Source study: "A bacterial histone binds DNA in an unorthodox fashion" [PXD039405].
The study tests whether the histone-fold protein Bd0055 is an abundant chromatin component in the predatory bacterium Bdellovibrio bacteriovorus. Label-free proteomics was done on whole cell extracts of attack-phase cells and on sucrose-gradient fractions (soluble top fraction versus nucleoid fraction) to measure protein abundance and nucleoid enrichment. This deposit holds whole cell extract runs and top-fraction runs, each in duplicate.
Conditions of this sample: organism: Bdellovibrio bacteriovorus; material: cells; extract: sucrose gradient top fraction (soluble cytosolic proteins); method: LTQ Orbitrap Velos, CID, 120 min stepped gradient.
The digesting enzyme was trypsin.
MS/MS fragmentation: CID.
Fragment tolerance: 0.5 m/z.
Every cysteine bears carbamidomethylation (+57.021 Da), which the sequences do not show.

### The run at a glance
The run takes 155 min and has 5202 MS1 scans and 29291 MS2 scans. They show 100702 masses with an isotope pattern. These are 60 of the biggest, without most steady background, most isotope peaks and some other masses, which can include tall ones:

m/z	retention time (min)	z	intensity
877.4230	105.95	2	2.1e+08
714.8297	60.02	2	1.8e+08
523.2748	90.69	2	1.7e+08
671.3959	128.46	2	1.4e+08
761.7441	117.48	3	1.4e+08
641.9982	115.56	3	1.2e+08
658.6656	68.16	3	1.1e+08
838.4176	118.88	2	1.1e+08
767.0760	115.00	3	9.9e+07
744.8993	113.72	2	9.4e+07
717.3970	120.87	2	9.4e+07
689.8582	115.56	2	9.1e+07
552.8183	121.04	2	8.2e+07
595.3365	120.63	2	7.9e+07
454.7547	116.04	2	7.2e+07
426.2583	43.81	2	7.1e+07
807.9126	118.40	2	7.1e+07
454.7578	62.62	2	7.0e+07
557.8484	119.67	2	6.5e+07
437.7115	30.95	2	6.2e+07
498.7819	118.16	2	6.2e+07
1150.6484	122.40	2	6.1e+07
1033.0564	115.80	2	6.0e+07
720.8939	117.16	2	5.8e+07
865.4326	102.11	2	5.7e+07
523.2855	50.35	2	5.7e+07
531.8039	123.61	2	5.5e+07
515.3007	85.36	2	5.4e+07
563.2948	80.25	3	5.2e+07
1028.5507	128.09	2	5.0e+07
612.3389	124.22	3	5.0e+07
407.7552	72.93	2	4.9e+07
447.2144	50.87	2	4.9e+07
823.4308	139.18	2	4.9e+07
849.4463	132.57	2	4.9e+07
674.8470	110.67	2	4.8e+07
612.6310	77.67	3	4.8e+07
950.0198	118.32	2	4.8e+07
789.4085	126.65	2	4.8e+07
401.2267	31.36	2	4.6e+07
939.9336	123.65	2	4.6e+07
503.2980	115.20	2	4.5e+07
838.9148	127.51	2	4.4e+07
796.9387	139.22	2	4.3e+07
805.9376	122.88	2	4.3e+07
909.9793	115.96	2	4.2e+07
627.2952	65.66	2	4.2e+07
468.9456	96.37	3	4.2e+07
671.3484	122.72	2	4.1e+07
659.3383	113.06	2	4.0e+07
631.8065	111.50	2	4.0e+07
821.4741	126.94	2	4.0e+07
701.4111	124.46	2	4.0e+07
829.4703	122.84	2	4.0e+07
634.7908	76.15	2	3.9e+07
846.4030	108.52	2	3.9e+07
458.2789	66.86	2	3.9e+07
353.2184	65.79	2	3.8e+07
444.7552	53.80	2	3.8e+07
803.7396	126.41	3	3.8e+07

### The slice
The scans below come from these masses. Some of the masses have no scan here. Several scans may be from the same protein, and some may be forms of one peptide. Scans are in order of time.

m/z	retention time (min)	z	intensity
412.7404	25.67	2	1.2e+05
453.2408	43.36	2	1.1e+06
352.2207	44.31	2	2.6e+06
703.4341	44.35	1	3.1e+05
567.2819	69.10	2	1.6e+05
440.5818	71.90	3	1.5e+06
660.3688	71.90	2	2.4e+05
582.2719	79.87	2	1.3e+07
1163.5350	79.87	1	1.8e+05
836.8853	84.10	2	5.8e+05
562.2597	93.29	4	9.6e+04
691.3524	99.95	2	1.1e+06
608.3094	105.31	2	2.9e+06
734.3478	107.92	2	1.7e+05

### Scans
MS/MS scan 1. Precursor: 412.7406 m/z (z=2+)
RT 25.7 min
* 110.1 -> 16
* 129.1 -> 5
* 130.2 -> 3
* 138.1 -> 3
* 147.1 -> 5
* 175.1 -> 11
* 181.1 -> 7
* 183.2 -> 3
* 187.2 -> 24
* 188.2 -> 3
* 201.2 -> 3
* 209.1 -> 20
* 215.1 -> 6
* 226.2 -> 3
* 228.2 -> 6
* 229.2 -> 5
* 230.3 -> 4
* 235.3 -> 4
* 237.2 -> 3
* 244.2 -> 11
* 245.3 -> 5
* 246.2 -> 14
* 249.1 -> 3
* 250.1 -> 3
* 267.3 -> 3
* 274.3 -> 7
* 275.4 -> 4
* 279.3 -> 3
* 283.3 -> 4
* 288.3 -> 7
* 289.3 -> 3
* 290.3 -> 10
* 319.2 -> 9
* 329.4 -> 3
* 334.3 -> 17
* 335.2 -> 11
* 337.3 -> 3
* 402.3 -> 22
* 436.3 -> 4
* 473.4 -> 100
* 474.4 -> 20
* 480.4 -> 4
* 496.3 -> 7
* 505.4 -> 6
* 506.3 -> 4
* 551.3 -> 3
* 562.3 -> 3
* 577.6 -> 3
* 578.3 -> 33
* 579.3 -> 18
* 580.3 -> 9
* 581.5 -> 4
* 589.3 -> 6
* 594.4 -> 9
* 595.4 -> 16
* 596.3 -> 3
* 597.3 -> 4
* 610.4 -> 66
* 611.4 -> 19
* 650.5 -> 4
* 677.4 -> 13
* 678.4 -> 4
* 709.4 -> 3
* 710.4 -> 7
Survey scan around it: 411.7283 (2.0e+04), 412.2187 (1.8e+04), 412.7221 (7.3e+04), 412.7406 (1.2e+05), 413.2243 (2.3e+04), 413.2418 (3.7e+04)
Likeliest peptide: TIHAQVR
Estimated confidence: 0.65
Other candidates: none found
From: Putative hemagglutinin/hemolysin-related protein (Bd2292, Q6MKU0), if the peptide is right
Assignments:
  110.1 imm. H
  175.1 y1
  187.2 a2
  215.1 b2
  274.3 y2
  334.3 b3-H2O
  402.3 y3
  473.4 y4
  474.4 y4 iso1
  551.3 b5
  610.4 y5
  611.4 y5 iso1
  650.5 b6

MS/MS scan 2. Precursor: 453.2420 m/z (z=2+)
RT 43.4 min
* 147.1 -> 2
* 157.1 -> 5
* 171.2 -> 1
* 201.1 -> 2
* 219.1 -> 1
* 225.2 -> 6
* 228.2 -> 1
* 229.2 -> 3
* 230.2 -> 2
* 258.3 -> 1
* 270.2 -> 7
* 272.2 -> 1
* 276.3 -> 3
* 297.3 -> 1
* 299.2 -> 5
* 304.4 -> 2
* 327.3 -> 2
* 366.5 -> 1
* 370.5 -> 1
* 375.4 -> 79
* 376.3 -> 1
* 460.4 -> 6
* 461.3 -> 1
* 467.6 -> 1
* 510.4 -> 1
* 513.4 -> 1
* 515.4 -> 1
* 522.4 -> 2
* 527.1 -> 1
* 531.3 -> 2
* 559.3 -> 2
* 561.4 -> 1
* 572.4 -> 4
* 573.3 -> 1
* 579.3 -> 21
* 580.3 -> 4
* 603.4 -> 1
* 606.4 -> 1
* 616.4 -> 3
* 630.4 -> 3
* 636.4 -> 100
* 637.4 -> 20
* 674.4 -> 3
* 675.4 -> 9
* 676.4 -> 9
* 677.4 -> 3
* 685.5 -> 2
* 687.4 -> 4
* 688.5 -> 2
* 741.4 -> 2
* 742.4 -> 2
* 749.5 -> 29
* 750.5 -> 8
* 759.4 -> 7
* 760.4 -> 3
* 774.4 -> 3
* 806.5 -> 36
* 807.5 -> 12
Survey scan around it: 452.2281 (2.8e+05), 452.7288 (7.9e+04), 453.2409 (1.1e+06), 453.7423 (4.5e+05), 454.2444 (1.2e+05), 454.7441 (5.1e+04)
Likeliest peptide: VGLGGM[+15.9949]VEK
Estimated confidence: 0.99
Other candidates: none found
From: Glutamate-1-semialdehyde 2,1-aminomutase (hemL, Q6MHT9)
Assignments:
  147.1 y1
  157.1 b2
  270.2 b3
  276.3 y2
  327.3 b4
  375.4 y3 or y7++
  579.3 y5
  580.3 y5 iso1
  630.4 b7
  636.4 y6
  637.4 y6 iso1
  741.4 b8-H2O
  742.4 b8-NH3
  749.5 y7
  750.5 y7 iso1
  759.4 b8
  760.4 b8 iso1
  806.5 y8
  807.5 y8 iso1

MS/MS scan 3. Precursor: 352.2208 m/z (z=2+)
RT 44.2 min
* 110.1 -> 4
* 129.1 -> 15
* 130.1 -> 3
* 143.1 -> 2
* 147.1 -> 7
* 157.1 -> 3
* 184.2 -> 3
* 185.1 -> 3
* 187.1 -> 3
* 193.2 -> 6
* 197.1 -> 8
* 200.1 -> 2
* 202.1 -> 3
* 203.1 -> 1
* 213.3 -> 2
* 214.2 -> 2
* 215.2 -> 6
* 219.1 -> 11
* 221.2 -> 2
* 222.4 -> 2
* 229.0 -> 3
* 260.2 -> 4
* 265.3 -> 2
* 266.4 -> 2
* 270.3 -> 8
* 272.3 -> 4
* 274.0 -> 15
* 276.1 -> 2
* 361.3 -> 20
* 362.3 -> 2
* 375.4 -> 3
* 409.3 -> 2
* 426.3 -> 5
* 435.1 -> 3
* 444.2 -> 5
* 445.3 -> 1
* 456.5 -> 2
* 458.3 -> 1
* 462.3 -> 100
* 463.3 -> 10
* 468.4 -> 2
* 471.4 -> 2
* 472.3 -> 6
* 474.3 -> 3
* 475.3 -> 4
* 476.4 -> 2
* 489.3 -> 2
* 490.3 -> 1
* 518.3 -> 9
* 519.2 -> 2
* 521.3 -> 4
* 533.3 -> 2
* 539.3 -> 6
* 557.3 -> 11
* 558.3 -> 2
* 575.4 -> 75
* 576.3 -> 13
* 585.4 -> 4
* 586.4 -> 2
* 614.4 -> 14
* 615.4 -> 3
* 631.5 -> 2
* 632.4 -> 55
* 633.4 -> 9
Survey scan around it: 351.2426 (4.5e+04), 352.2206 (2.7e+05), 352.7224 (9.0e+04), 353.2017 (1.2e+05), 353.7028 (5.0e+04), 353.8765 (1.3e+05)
Likeliest peptide: AGLTTLK
Estimated confidence: 0.99
Other candidates: none found
From: Glutamate-1-semialdehyde 2,1-aminomutase (hemL, Q6MHT9)
Assignments:
  129.1 b2
  147.1 y1
  214.2 a3
  260.2 y2
  361.3 y3
  362.3 y3 iso1
  426.3 b5-H2O
  444.2 b5
  462.3 y4
  463.3 y4 iso1
  539.3 b6-H2O
  557.3 b6
  558.3 b6 iso1
  575.4 y5
  576.3 y5 iso1
  614.4 y6-H2O
  632.4 y6
  633.4 y6 iso1

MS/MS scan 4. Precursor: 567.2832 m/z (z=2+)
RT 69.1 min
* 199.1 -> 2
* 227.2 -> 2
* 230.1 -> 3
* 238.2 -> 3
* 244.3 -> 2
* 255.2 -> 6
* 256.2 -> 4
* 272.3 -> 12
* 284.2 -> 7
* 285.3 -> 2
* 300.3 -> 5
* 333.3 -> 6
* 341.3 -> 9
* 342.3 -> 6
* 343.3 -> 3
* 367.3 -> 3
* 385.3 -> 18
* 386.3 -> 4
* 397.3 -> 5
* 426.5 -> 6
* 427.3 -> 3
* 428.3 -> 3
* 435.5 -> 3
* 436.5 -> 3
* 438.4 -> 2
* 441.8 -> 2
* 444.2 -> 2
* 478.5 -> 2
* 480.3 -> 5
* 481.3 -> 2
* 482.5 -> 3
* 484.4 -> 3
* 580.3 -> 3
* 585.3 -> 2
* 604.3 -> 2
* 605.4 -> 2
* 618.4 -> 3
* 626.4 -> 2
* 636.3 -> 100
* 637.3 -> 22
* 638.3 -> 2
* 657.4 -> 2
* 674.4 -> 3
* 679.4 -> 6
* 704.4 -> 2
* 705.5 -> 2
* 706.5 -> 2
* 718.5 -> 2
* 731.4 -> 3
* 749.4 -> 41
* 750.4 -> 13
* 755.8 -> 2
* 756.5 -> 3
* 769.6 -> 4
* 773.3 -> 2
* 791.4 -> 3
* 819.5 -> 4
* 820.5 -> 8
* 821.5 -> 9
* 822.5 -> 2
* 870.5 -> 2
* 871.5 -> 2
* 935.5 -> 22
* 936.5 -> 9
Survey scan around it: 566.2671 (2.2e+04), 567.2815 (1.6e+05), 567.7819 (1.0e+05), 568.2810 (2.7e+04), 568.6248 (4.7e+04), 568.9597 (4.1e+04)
Likeliest peptide: TPWISSEASR
Estimated confidence: 0.99
Other candidates: none found
From: Soluble ligand binding domain-containing protein (Bd3283, Q6MI86)
Assignments:
  199.1 b2
  244.3 y2-H2O
  333.3 y3
  367.3 b3-H2O
  385.3 b3
  386.3 b3 iso1
  480.3 b4-H2O
  481.3 b4-H2O iso1
  585.3 b5
  618.4 y6-H2O
  636.3 y6
  637.3 y6 iso1
  731.4 y7-H2O
  749.4 y7
  750.4 y7 iso1
  935.5 y8
  936.5 y8 iso1

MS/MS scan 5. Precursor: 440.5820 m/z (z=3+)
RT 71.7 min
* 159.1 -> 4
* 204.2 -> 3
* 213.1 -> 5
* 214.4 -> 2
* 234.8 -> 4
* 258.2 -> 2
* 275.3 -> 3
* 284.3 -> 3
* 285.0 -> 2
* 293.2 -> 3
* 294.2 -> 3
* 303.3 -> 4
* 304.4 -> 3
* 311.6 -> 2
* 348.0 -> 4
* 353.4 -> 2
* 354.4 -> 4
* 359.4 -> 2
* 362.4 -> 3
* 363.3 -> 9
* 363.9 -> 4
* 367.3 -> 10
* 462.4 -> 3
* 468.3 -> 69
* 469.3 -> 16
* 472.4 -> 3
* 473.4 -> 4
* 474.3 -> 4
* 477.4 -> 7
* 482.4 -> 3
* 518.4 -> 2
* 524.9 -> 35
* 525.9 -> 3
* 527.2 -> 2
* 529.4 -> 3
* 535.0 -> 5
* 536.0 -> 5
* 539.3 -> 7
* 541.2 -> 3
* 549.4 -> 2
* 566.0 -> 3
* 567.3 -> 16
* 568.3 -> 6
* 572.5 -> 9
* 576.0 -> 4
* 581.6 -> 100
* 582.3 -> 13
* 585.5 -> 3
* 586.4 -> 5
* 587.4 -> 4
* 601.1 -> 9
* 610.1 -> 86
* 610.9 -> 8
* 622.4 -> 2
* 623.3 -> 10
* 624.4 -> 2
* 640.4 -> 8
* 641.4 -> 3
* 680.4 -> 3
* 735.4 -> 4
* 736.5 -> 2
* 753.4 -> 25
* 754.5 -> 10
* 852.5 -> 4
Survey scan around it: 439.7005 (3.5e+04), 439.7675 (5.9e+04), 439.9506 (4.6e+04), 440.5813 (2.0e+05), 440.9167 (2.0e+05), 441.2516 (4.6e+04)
Likeliest peptide: TGIRPDLVTYGK
Estimated confidence: 0.99
Other candidates: none found
From: Glutamate-1-semialdehyde 2,1-aminomutase (hemL, Q6MHT9)
Assignments:
  159.1 b2
  204.2 y2
  367.3 y3
  468.3 y4
  469.3 y4 iso1
  524.9 y9++
  567.3 y5
  568.3 y5 iso1
  572.5 y10-H2O++
  581.6 y10++
  601.1 y11-H2O++
  610.1 y11++
  623.3 b6-NH3
  624.4 b6-NH3 iso1
  640.4 b6
  641.4 b6 iso1
  680.4 y6
  735.4 b7-H2O
  736.5 b7-H2O iso1
  753.4 b7
  754.5 b7 iso1
  852.5 b8

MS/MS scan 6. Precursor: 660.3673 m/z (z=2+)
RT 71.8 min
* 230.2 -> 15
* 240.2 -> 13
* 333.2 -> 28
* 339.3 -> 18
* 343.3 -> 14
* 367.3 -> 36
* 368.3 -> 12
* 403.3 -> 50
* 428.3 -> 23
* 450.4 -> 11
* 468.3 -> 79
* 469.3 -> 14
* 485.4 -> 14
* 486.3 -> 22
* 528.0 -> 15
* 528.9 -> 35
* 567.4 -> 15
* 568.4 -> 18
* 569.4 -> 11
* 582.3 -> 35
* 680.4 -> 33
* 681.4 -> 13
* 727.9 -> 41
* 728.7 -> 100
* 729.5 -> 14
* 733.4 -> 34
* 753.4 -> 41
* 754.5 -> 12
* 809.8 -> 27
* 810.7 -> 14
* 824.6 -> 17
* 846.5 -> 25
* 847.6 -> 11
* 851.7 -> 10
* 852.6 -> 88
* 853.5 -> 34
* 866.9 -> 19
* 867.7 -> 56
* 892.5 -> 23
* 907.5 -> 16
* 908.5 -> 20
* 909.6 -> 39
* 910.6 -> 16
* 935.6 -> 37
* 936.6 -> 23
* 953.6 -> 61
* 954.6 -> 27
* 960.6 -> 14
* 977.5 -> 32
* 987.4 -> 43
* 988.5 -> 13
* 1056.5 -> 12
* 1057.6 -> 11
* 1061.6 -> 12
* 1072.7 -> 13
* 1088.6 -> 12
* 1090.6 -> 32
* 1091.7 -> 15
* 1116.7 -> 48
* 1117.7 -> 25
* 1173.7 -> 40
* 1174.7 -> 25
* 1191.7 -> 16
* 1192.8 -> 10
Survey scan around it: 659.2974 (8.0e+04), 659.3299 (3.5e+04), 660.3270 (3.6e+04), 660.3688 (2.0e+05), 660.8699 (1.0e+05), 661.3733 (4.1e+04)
The same neutral mass as scan 5, at another charge and at about the same time. Recurring here: that scan's b7, b8, y3, y4, y5 and y6.
Likeliest peptide: TGIRPDLVTYGK
Estimated confidence: 0.99
Other candidates: none found
From: Glutamate-1-semialdehyde 2,1-aminomutase (hemL, Q6MHT9)
Assignments:
  367.3 y3
  368.3 y3 iso1
  428.3 b4
  468.3 y4
  469.3 y4 iso1
  567.4 y5
  680.4 y6
  681.4 y6 iso1
  753.4 b7
  754.5 b7 iso1
  824.6 a8
  852.6 b8
  853.5 b8 iso1
  892.5 y8
  935.6 b9-H2O
  936.6 b9-H2O iso1
  953.6 b9
  954.6 b9 iso1
  1116.7 b10
  1117.7 b10 iso1
  1173.7 b11
  1174.7 b11 iso1

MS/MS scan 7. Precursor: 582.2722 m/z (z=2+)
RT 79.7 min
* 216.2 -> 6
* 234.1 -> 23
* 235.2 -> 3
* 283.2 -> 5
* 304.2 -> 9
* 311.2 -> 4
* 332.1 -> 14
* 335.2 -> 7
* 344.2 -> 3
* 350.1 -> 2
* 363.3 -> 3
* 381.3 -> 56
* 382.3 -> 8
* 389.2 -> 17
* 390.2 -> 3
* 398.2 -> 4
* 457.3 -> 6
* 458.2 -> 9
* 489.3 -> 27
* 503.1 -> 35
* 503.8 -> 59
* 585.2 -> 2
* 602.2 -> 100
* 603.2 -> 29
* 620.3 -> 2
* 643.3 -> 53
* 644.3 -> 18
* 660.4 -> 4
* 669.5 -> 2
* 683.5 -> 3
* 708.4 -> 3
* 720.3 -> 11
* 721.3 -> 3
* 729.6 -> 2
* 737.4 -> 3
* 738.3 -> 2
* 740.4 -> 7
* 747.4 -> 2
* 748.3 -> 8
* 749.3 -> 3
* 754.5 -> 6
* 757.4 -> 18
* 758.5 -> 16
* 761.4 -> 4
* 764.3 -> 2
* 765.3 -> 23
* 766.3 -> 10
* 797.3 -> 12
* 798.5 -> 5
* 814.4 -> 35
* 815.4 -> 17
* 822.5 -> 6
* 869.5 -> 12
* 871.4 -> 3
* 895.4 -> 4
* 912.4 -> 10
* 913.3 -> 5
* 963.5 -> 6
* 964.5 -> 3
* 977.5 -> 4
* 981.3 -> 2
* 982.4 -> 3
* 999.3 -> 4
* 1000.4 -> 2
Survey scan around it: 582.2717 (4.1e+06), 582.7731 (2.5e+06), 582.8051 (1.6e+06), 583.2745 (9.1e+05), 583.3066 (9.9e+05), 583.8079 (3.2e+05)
Likeliest peptide: EGYGNVYFSK
Estimated confidence: 0.99
Other candidates: none found
From: Ribosome-associated protein Y (PSrp-1, Q6MPK4)
Assignments:
  216.2 y2-H2O
  234.1 y2
  332.1 b3-H2O
  350.1 b3
  381.3 y3
  382.3 y3 iso1
  389.2 b4-H2O
  390.2 b4-H2O iso1
  489.3 y8++
  503.1 b5-H2O
  602.2 b6-H2O
  620.3 b6
  643.3 y5
  644.3 y5 iso1
  740.4 y6-NH3
  757.4 y6
  765.3 b7-H2O
  797.3 y7-NH3
  798.5 y7-NH3 iso1
  814.4 y7
  815.4 y7 iso1
  912.4 b8-H2O
  977.5 y8
  999.3 b9-H2O

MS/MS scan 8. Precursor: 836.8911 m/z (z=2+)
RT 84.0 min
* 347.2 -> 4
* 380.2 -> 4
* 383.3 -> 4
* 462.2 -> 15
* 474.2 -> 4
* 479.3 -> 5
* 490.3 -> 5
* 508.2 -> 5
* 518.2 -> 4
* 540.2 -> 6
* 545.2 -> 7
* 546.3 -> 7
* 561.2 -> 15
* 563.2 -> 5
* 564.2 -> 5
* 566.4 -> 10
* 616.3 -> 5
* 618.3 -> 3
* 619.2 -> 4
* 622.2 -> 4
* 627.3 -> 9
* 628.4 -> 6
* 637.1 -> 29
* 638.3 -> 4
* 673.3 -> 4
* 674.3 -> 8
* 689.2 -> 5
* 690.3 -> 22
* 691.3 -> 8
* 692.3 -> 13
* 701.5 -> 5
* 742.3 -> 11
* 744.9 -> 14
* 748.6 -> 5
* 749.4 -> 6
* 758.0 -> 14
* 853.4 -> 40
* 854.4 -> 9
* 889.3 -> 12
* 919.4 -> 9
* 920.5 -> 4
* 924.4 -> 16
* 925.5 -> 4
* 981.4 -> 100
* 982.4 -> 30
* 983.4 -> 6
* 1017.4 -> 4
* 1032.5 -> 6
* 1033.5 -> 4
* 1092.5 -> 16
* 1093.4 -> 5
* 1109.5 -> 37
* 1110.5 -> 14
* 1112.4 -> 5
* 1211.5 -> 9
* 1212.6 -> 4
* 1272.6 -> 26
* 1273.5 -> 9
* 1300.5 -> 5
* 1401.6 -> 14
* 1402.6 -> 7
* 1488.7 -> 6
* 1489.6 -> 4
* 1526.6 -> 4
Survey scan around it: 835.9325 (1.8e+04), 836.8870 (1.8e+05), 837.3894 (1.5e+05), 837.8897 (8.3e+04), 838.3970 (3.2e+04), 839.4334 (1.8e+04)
Likeliest peptide: ALSEYQGAYEVDAEK
Estimated confidence: 0.70
Other candidates: AISEYQGAYEVDAEK, probability 0.25
The I/L forms fit the peaks equally well.
From: Soluble ligand binding domain-containing protein (Bd3283, Q6MI86)
Assignments (best match):
  347.2 y3
  383.3 b4-H2O
  462.2 y4
  546.3 b5-H2O
  561.2 y5
  564.2 b5
  637.1 y11++
  673.3 y6-NH3
  674.3 b6-H2O
  690.3 y6
  691.3 y6 iso1
  692.3 b6
  701.5 y12++
  744.9 y13++
  749.4 b7
  853.4 y7
  854.4 y7 iso1
  924.4 y8
  925.5 y8 iso1
  981.4 y9
  982.4 y9 iso1
  983.4 b9
  1092.5 y10-NH3
  1093.4 y10-NH3 iso1
  1109.5 y10
  1110.5 y10 iso1
  1112.4 b10
  1211.5 b11
  1212.6 b11 iso1
  1272.6 y11
  1273.5 y11 iso1
  1401.6 y12
  1402.6 y12 iso1
  1488.7 y13
  1489.6 y13 iso1
  1526.6 b14

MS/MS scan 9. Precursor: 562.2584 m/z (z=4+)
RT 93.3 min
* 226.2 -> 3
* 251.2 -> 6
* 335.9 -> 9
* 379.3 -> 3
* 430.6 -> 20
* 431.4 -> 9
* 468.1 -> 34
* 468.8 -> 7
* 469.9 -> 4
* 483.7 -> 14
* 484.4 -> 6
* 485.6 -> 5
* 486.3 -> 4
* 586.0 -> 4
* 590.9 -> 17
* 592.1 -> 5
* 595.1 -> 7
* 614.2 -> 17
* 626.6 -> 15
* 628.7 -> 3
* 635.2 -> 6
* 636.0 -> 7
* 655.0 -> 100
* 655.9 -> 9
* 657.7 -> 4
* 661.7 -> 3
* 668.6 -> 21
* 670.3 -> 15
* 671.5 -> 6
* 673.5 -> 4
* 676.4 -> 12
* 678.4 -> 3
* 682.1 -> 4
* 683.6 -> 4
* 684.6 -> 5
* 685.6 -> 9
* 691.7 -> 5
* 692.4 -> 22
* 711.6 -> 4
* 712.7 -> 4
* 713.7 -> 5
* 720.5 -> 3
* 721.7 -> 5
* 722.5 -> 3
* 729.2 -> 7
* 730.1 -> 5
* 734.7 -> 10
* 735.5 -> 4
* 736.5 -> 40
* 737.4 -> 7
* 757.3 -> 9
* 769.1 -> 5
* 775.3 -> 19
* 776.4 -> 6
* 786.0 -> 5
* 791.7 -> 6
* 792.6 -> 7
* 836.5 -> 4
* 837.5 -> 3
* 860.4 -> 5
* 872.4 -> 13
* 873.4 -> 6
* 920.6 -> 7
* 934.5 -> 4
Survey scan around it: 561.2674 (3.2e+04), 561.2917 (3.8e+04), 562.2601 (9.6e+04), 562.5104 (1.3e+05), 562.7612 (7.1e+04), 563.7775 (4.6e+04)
Likeliest peptide: ATAYGPDVYGAVDACAEKMEK
Estimated confidence: 0.98
Other candidates: none found
From: Ribosome-associated protein Y (PSrp-1, Q6MPK4)
Assignments:
  483.7 y8++
  590.9 y10++
  614.2 y17+++
  626.6 y11++
  655.0 y12++
  668.6 y18+++
  676.4 b7 or b14++
  692.4 y19+++
  736.5 y13++
  757.3 b8-H2O
  775.3 b8
  776.4 b8 iso1
  786.0 y14++

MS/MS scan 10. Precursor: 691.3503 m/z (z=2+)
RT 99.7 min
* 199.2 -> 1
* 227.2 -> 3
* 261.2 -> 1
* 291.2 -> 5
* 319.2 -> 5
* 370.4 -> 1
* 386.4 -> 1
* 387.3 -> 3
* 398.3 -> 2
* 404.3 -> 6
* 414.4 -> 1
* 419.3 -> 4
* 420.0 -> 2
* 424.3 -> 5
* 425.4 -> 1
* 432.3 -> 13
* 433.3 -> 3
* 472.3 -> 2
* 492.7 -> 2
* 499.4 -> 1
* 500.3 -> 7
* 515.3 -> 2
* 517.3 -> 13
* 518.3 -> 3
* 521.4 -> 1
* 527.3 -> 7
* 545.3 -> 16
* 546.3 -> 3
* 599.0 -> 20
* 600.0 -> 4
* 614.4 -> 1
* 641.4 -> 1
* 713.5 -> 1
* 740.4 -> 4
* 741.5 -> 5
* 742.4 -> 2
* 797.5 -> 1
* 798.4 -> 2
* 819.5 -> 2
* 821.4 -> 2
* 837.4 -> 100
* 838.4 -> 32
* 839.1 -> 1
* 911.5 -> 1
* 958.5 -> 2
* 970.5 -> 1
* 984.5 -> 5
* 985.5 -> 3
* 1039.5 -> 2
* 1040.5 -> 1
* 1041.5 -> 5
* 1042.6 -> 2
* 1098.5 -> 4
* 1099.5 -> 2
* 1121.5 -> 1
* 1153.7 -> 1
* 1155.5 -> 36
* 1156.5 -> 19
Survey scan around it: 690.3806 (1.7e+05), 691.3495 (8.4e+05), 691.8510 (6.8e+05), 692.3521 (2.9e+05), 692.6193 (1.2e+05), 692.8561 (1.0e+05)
Likeliest peptide: IIGGGFPVGCYGGK
Estimated confidence: 0.99
Other candidates: none found
From: Glutamate-1-semialdehyde 2,1-aminomutase (hemL, Q6MHT9)
Assignments:
  227.2 b2
  419.3 y8++
  424.3 y4
  425.4 y4 iso1
  517.3 a6
  527.3 b6-H2O
  545.3 b6
  546.3 b6 iso1
  740.4 y7
  741.5 b8
  742.4 b8 iso1
  798.4 b9
  837.4 y8
  838.4 y8 iso1
  958.5 b10
  984.5 y9
  985.5 y9 iso1
  1041.5 y10
  1042.6 y10 iso1
  1098.5 y11
  1099.5 y11 iso1
  1155.5 y12
  1156.5 y12 iso1

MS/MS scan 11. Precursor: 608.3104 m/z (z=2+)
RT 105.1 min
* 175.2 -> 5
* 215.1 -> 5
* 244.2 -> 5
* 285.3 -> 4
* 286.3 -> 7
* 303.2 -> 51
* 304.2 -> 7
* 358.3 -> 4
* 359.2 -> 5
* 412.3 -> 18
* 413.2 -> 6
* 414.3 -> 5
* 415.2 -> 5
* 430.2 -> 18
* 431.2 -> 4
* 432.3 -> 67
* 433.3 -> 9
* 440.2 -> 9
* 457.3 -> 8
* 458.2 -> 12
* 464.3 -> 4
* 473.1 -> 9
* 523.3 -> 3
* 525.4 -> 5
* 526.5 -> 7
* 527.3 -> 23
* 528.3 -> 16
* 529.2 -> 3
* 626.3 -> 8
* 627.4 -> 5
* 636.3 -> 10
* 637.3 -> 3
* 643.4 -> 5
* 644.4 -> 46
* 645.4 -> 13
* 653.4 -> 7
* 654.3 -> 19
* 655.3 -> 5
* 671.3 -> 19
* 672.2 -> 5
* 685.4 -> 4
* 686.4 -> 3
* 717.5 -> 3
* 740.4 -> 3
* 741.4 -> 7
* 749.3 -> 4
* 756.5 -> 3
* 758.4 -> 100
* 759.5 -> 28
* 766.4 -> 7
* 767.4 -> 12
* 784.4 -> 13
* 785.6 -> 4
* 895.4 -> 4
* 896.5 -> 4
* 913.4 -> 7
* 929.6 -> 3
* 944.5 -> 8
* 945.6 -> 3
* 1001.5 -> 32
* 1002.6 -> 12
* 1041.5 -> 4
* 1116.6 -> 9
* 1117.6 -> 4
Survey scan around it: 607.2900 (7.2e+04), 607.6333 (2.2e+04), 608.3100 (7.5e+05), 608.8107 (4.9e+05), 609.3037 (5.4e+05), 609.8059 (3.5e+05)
Likeliest peptide: VDGWNVLEQR
Estimated confidence: 0.99
Other candidates: none found
From: Glutamate-1-semialdehyde 2,1-aminomutase (hemL, Q6MHT9)
Assignments:
  175.2 y1
  215.1 b2
  244.2 a3
  285.3 y2-H2O
  286.3 y2-NH3
  303.2 y2
  415.2 y3-NH3
  430.2 a4
  432.3 y3
  433.3 y3 iso1
  440.2 b4-H2O
  458.2 b4
  527.3 y4-H2O
  626.3 y5-H2O
  643.4 a6
  644.4 y5
  645.4 y5 iso1
  653.4 b6-H2O
  654.3 b6-NH3
  655.3 b6-NH3 iso1
  671.3 b6
  672.2 b6 iso1
  740.4 y6-H2O
  741.4 y6-NH3
  756.5 a7
  758.4 y6
  759.5 y6 iso1
  766.4 b7-H2O
  767.4 b7-NH3
  784.4 b7
  785.6 b7 iso1
  895.4 b8-H2O
  896.5 b8-NH3
  913.4 b8
  944.5 y7
  945.6 y7 iso1
  1001.5 y8
  1002.6 y8 iso1
  1041.5 b9
  1116.6 y9
  1117.6 y9 iso1

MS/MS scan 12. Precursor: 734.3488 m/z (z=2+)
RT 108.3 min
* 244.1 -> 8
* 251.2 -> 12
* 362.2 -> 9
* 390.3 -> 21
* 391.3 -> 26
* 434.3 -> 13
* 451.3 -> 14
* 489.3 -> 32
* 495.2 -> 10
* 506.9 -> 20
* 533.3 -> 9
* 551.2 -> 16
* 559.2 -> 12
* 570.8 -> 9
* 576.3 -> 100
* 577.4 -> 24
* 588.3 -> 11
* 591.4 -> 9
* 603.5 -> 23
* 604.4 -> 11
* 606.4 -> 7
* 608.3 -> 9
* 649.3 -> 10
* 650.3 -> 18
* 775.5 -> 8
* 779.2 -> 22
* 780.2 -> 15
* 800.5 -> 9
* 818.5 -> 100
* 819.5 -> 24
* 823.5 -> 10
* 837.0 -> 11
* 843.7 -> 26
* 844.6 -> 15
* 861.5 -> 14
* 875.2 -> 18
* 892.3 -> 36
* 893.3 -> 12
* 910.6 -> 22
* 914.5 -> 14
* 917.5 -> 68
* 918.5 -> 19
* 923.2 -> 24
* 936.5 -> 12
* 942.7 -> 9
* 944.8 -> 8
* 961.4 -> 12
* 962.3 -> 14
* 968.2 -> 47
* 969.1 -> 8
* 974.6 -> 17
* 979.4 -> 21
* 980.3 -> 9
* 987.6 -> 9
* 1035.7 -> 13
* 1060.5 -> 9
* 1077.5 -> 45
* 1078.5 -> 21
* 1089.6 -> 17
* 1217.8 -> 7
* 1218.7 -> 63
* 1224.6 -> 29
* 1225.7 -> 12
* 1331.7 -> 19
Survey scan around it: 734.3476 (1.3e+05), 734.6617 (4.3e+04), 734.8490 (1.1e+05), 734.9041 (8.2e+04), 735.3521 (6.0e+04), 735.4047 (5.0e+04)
Likeliest peptide: NEFCVEISVNTR
Estimated confidence: 0.95
Other candidates: none found
From: Ribosome-associated protein Y (PSrp-1, Q6MPK4)
Assignments:
  244.1 b2
  390.3 y3
  391.3 b3
  489.3 y4
  551.2 b4
  576.3 y5
  577.4 y5 iso1
  650.3 b5
  779.2 b6
  818.5 y7
  819.5 y7 iso1
  892.3 b7
  893.3 b7 iso1
  917.5 y8
  918.5 y8 iso1
  961.4 b8-H2O
  979.4 b8
  980.3 b8 iso1
  1060.5 b9-H2O or y9-NH3
  1077.5 y9
  1224.6 y10
  1225.7 y10 iso1

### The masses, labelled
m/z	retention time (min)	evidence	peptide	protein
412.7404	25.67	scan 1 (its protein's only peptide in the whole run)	TIHAQVR (uncertain)	Putative hemagglutinin/hemolysin-related protein (Q6MKU0), if the peptide is right (rests on one peptide)
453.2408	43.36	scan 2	VGLGGM[+15.9949]VEK	hemL
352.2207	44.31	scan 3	AGLTTLK	hemL
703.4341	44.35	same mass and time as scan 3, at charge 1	AGLTTLK	hemL
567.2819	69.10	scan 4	TPWISSEASR	Soluble ligand binding domain-containing protein (Q6MI86)
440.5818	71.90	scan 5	TGIRPDLVTYGK	hemL
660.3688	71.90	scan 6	TGIRPDLVTYGK	hemL
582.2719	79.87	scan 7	EGYGNVYFSK	PSrp-1
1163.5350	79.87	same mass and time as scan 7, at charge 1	EGYGNVYFSK	PSrp-1
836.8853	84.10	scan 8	ALSEYQGAYEVDAEK (I or L uncertain)	Soluble ligand binding domain-containing protein (Q6MI86)
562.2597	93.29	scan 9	ATAYGPDVYGAVDACAEKMEK	PSrp-1
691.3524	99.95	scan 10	IIGGGFPVGCYGGK	hemL
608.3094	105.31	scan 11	VDGWNVLEQR	hemL
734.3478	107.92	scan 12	NEFCVEISVNTR	PSrp-1

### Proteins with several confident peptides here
- Scans 2, 3, 5, 6, 10 and 11: 5 peptides of Glutamate-1-semialdehyde 2,1-aminomutase (hemL, Q6MHT9). These scans cover residues 247-281, 309-315 and 320-329 of its 426 residues.
- Scans 4 and 8: 2 peptides of Soluble ligand binding domain-containing protein (Bd3283, Q6MI86). These scans cover residues 112-126 and 150-159 of its 184 residues.
- Scans 7, 9 and 12: 3 peptides of Ribosome-associated protein Y (PSrp-1, Q6MPK4). These scans cover residues 34-43, 46-57 and 63-83 of its 116 residues.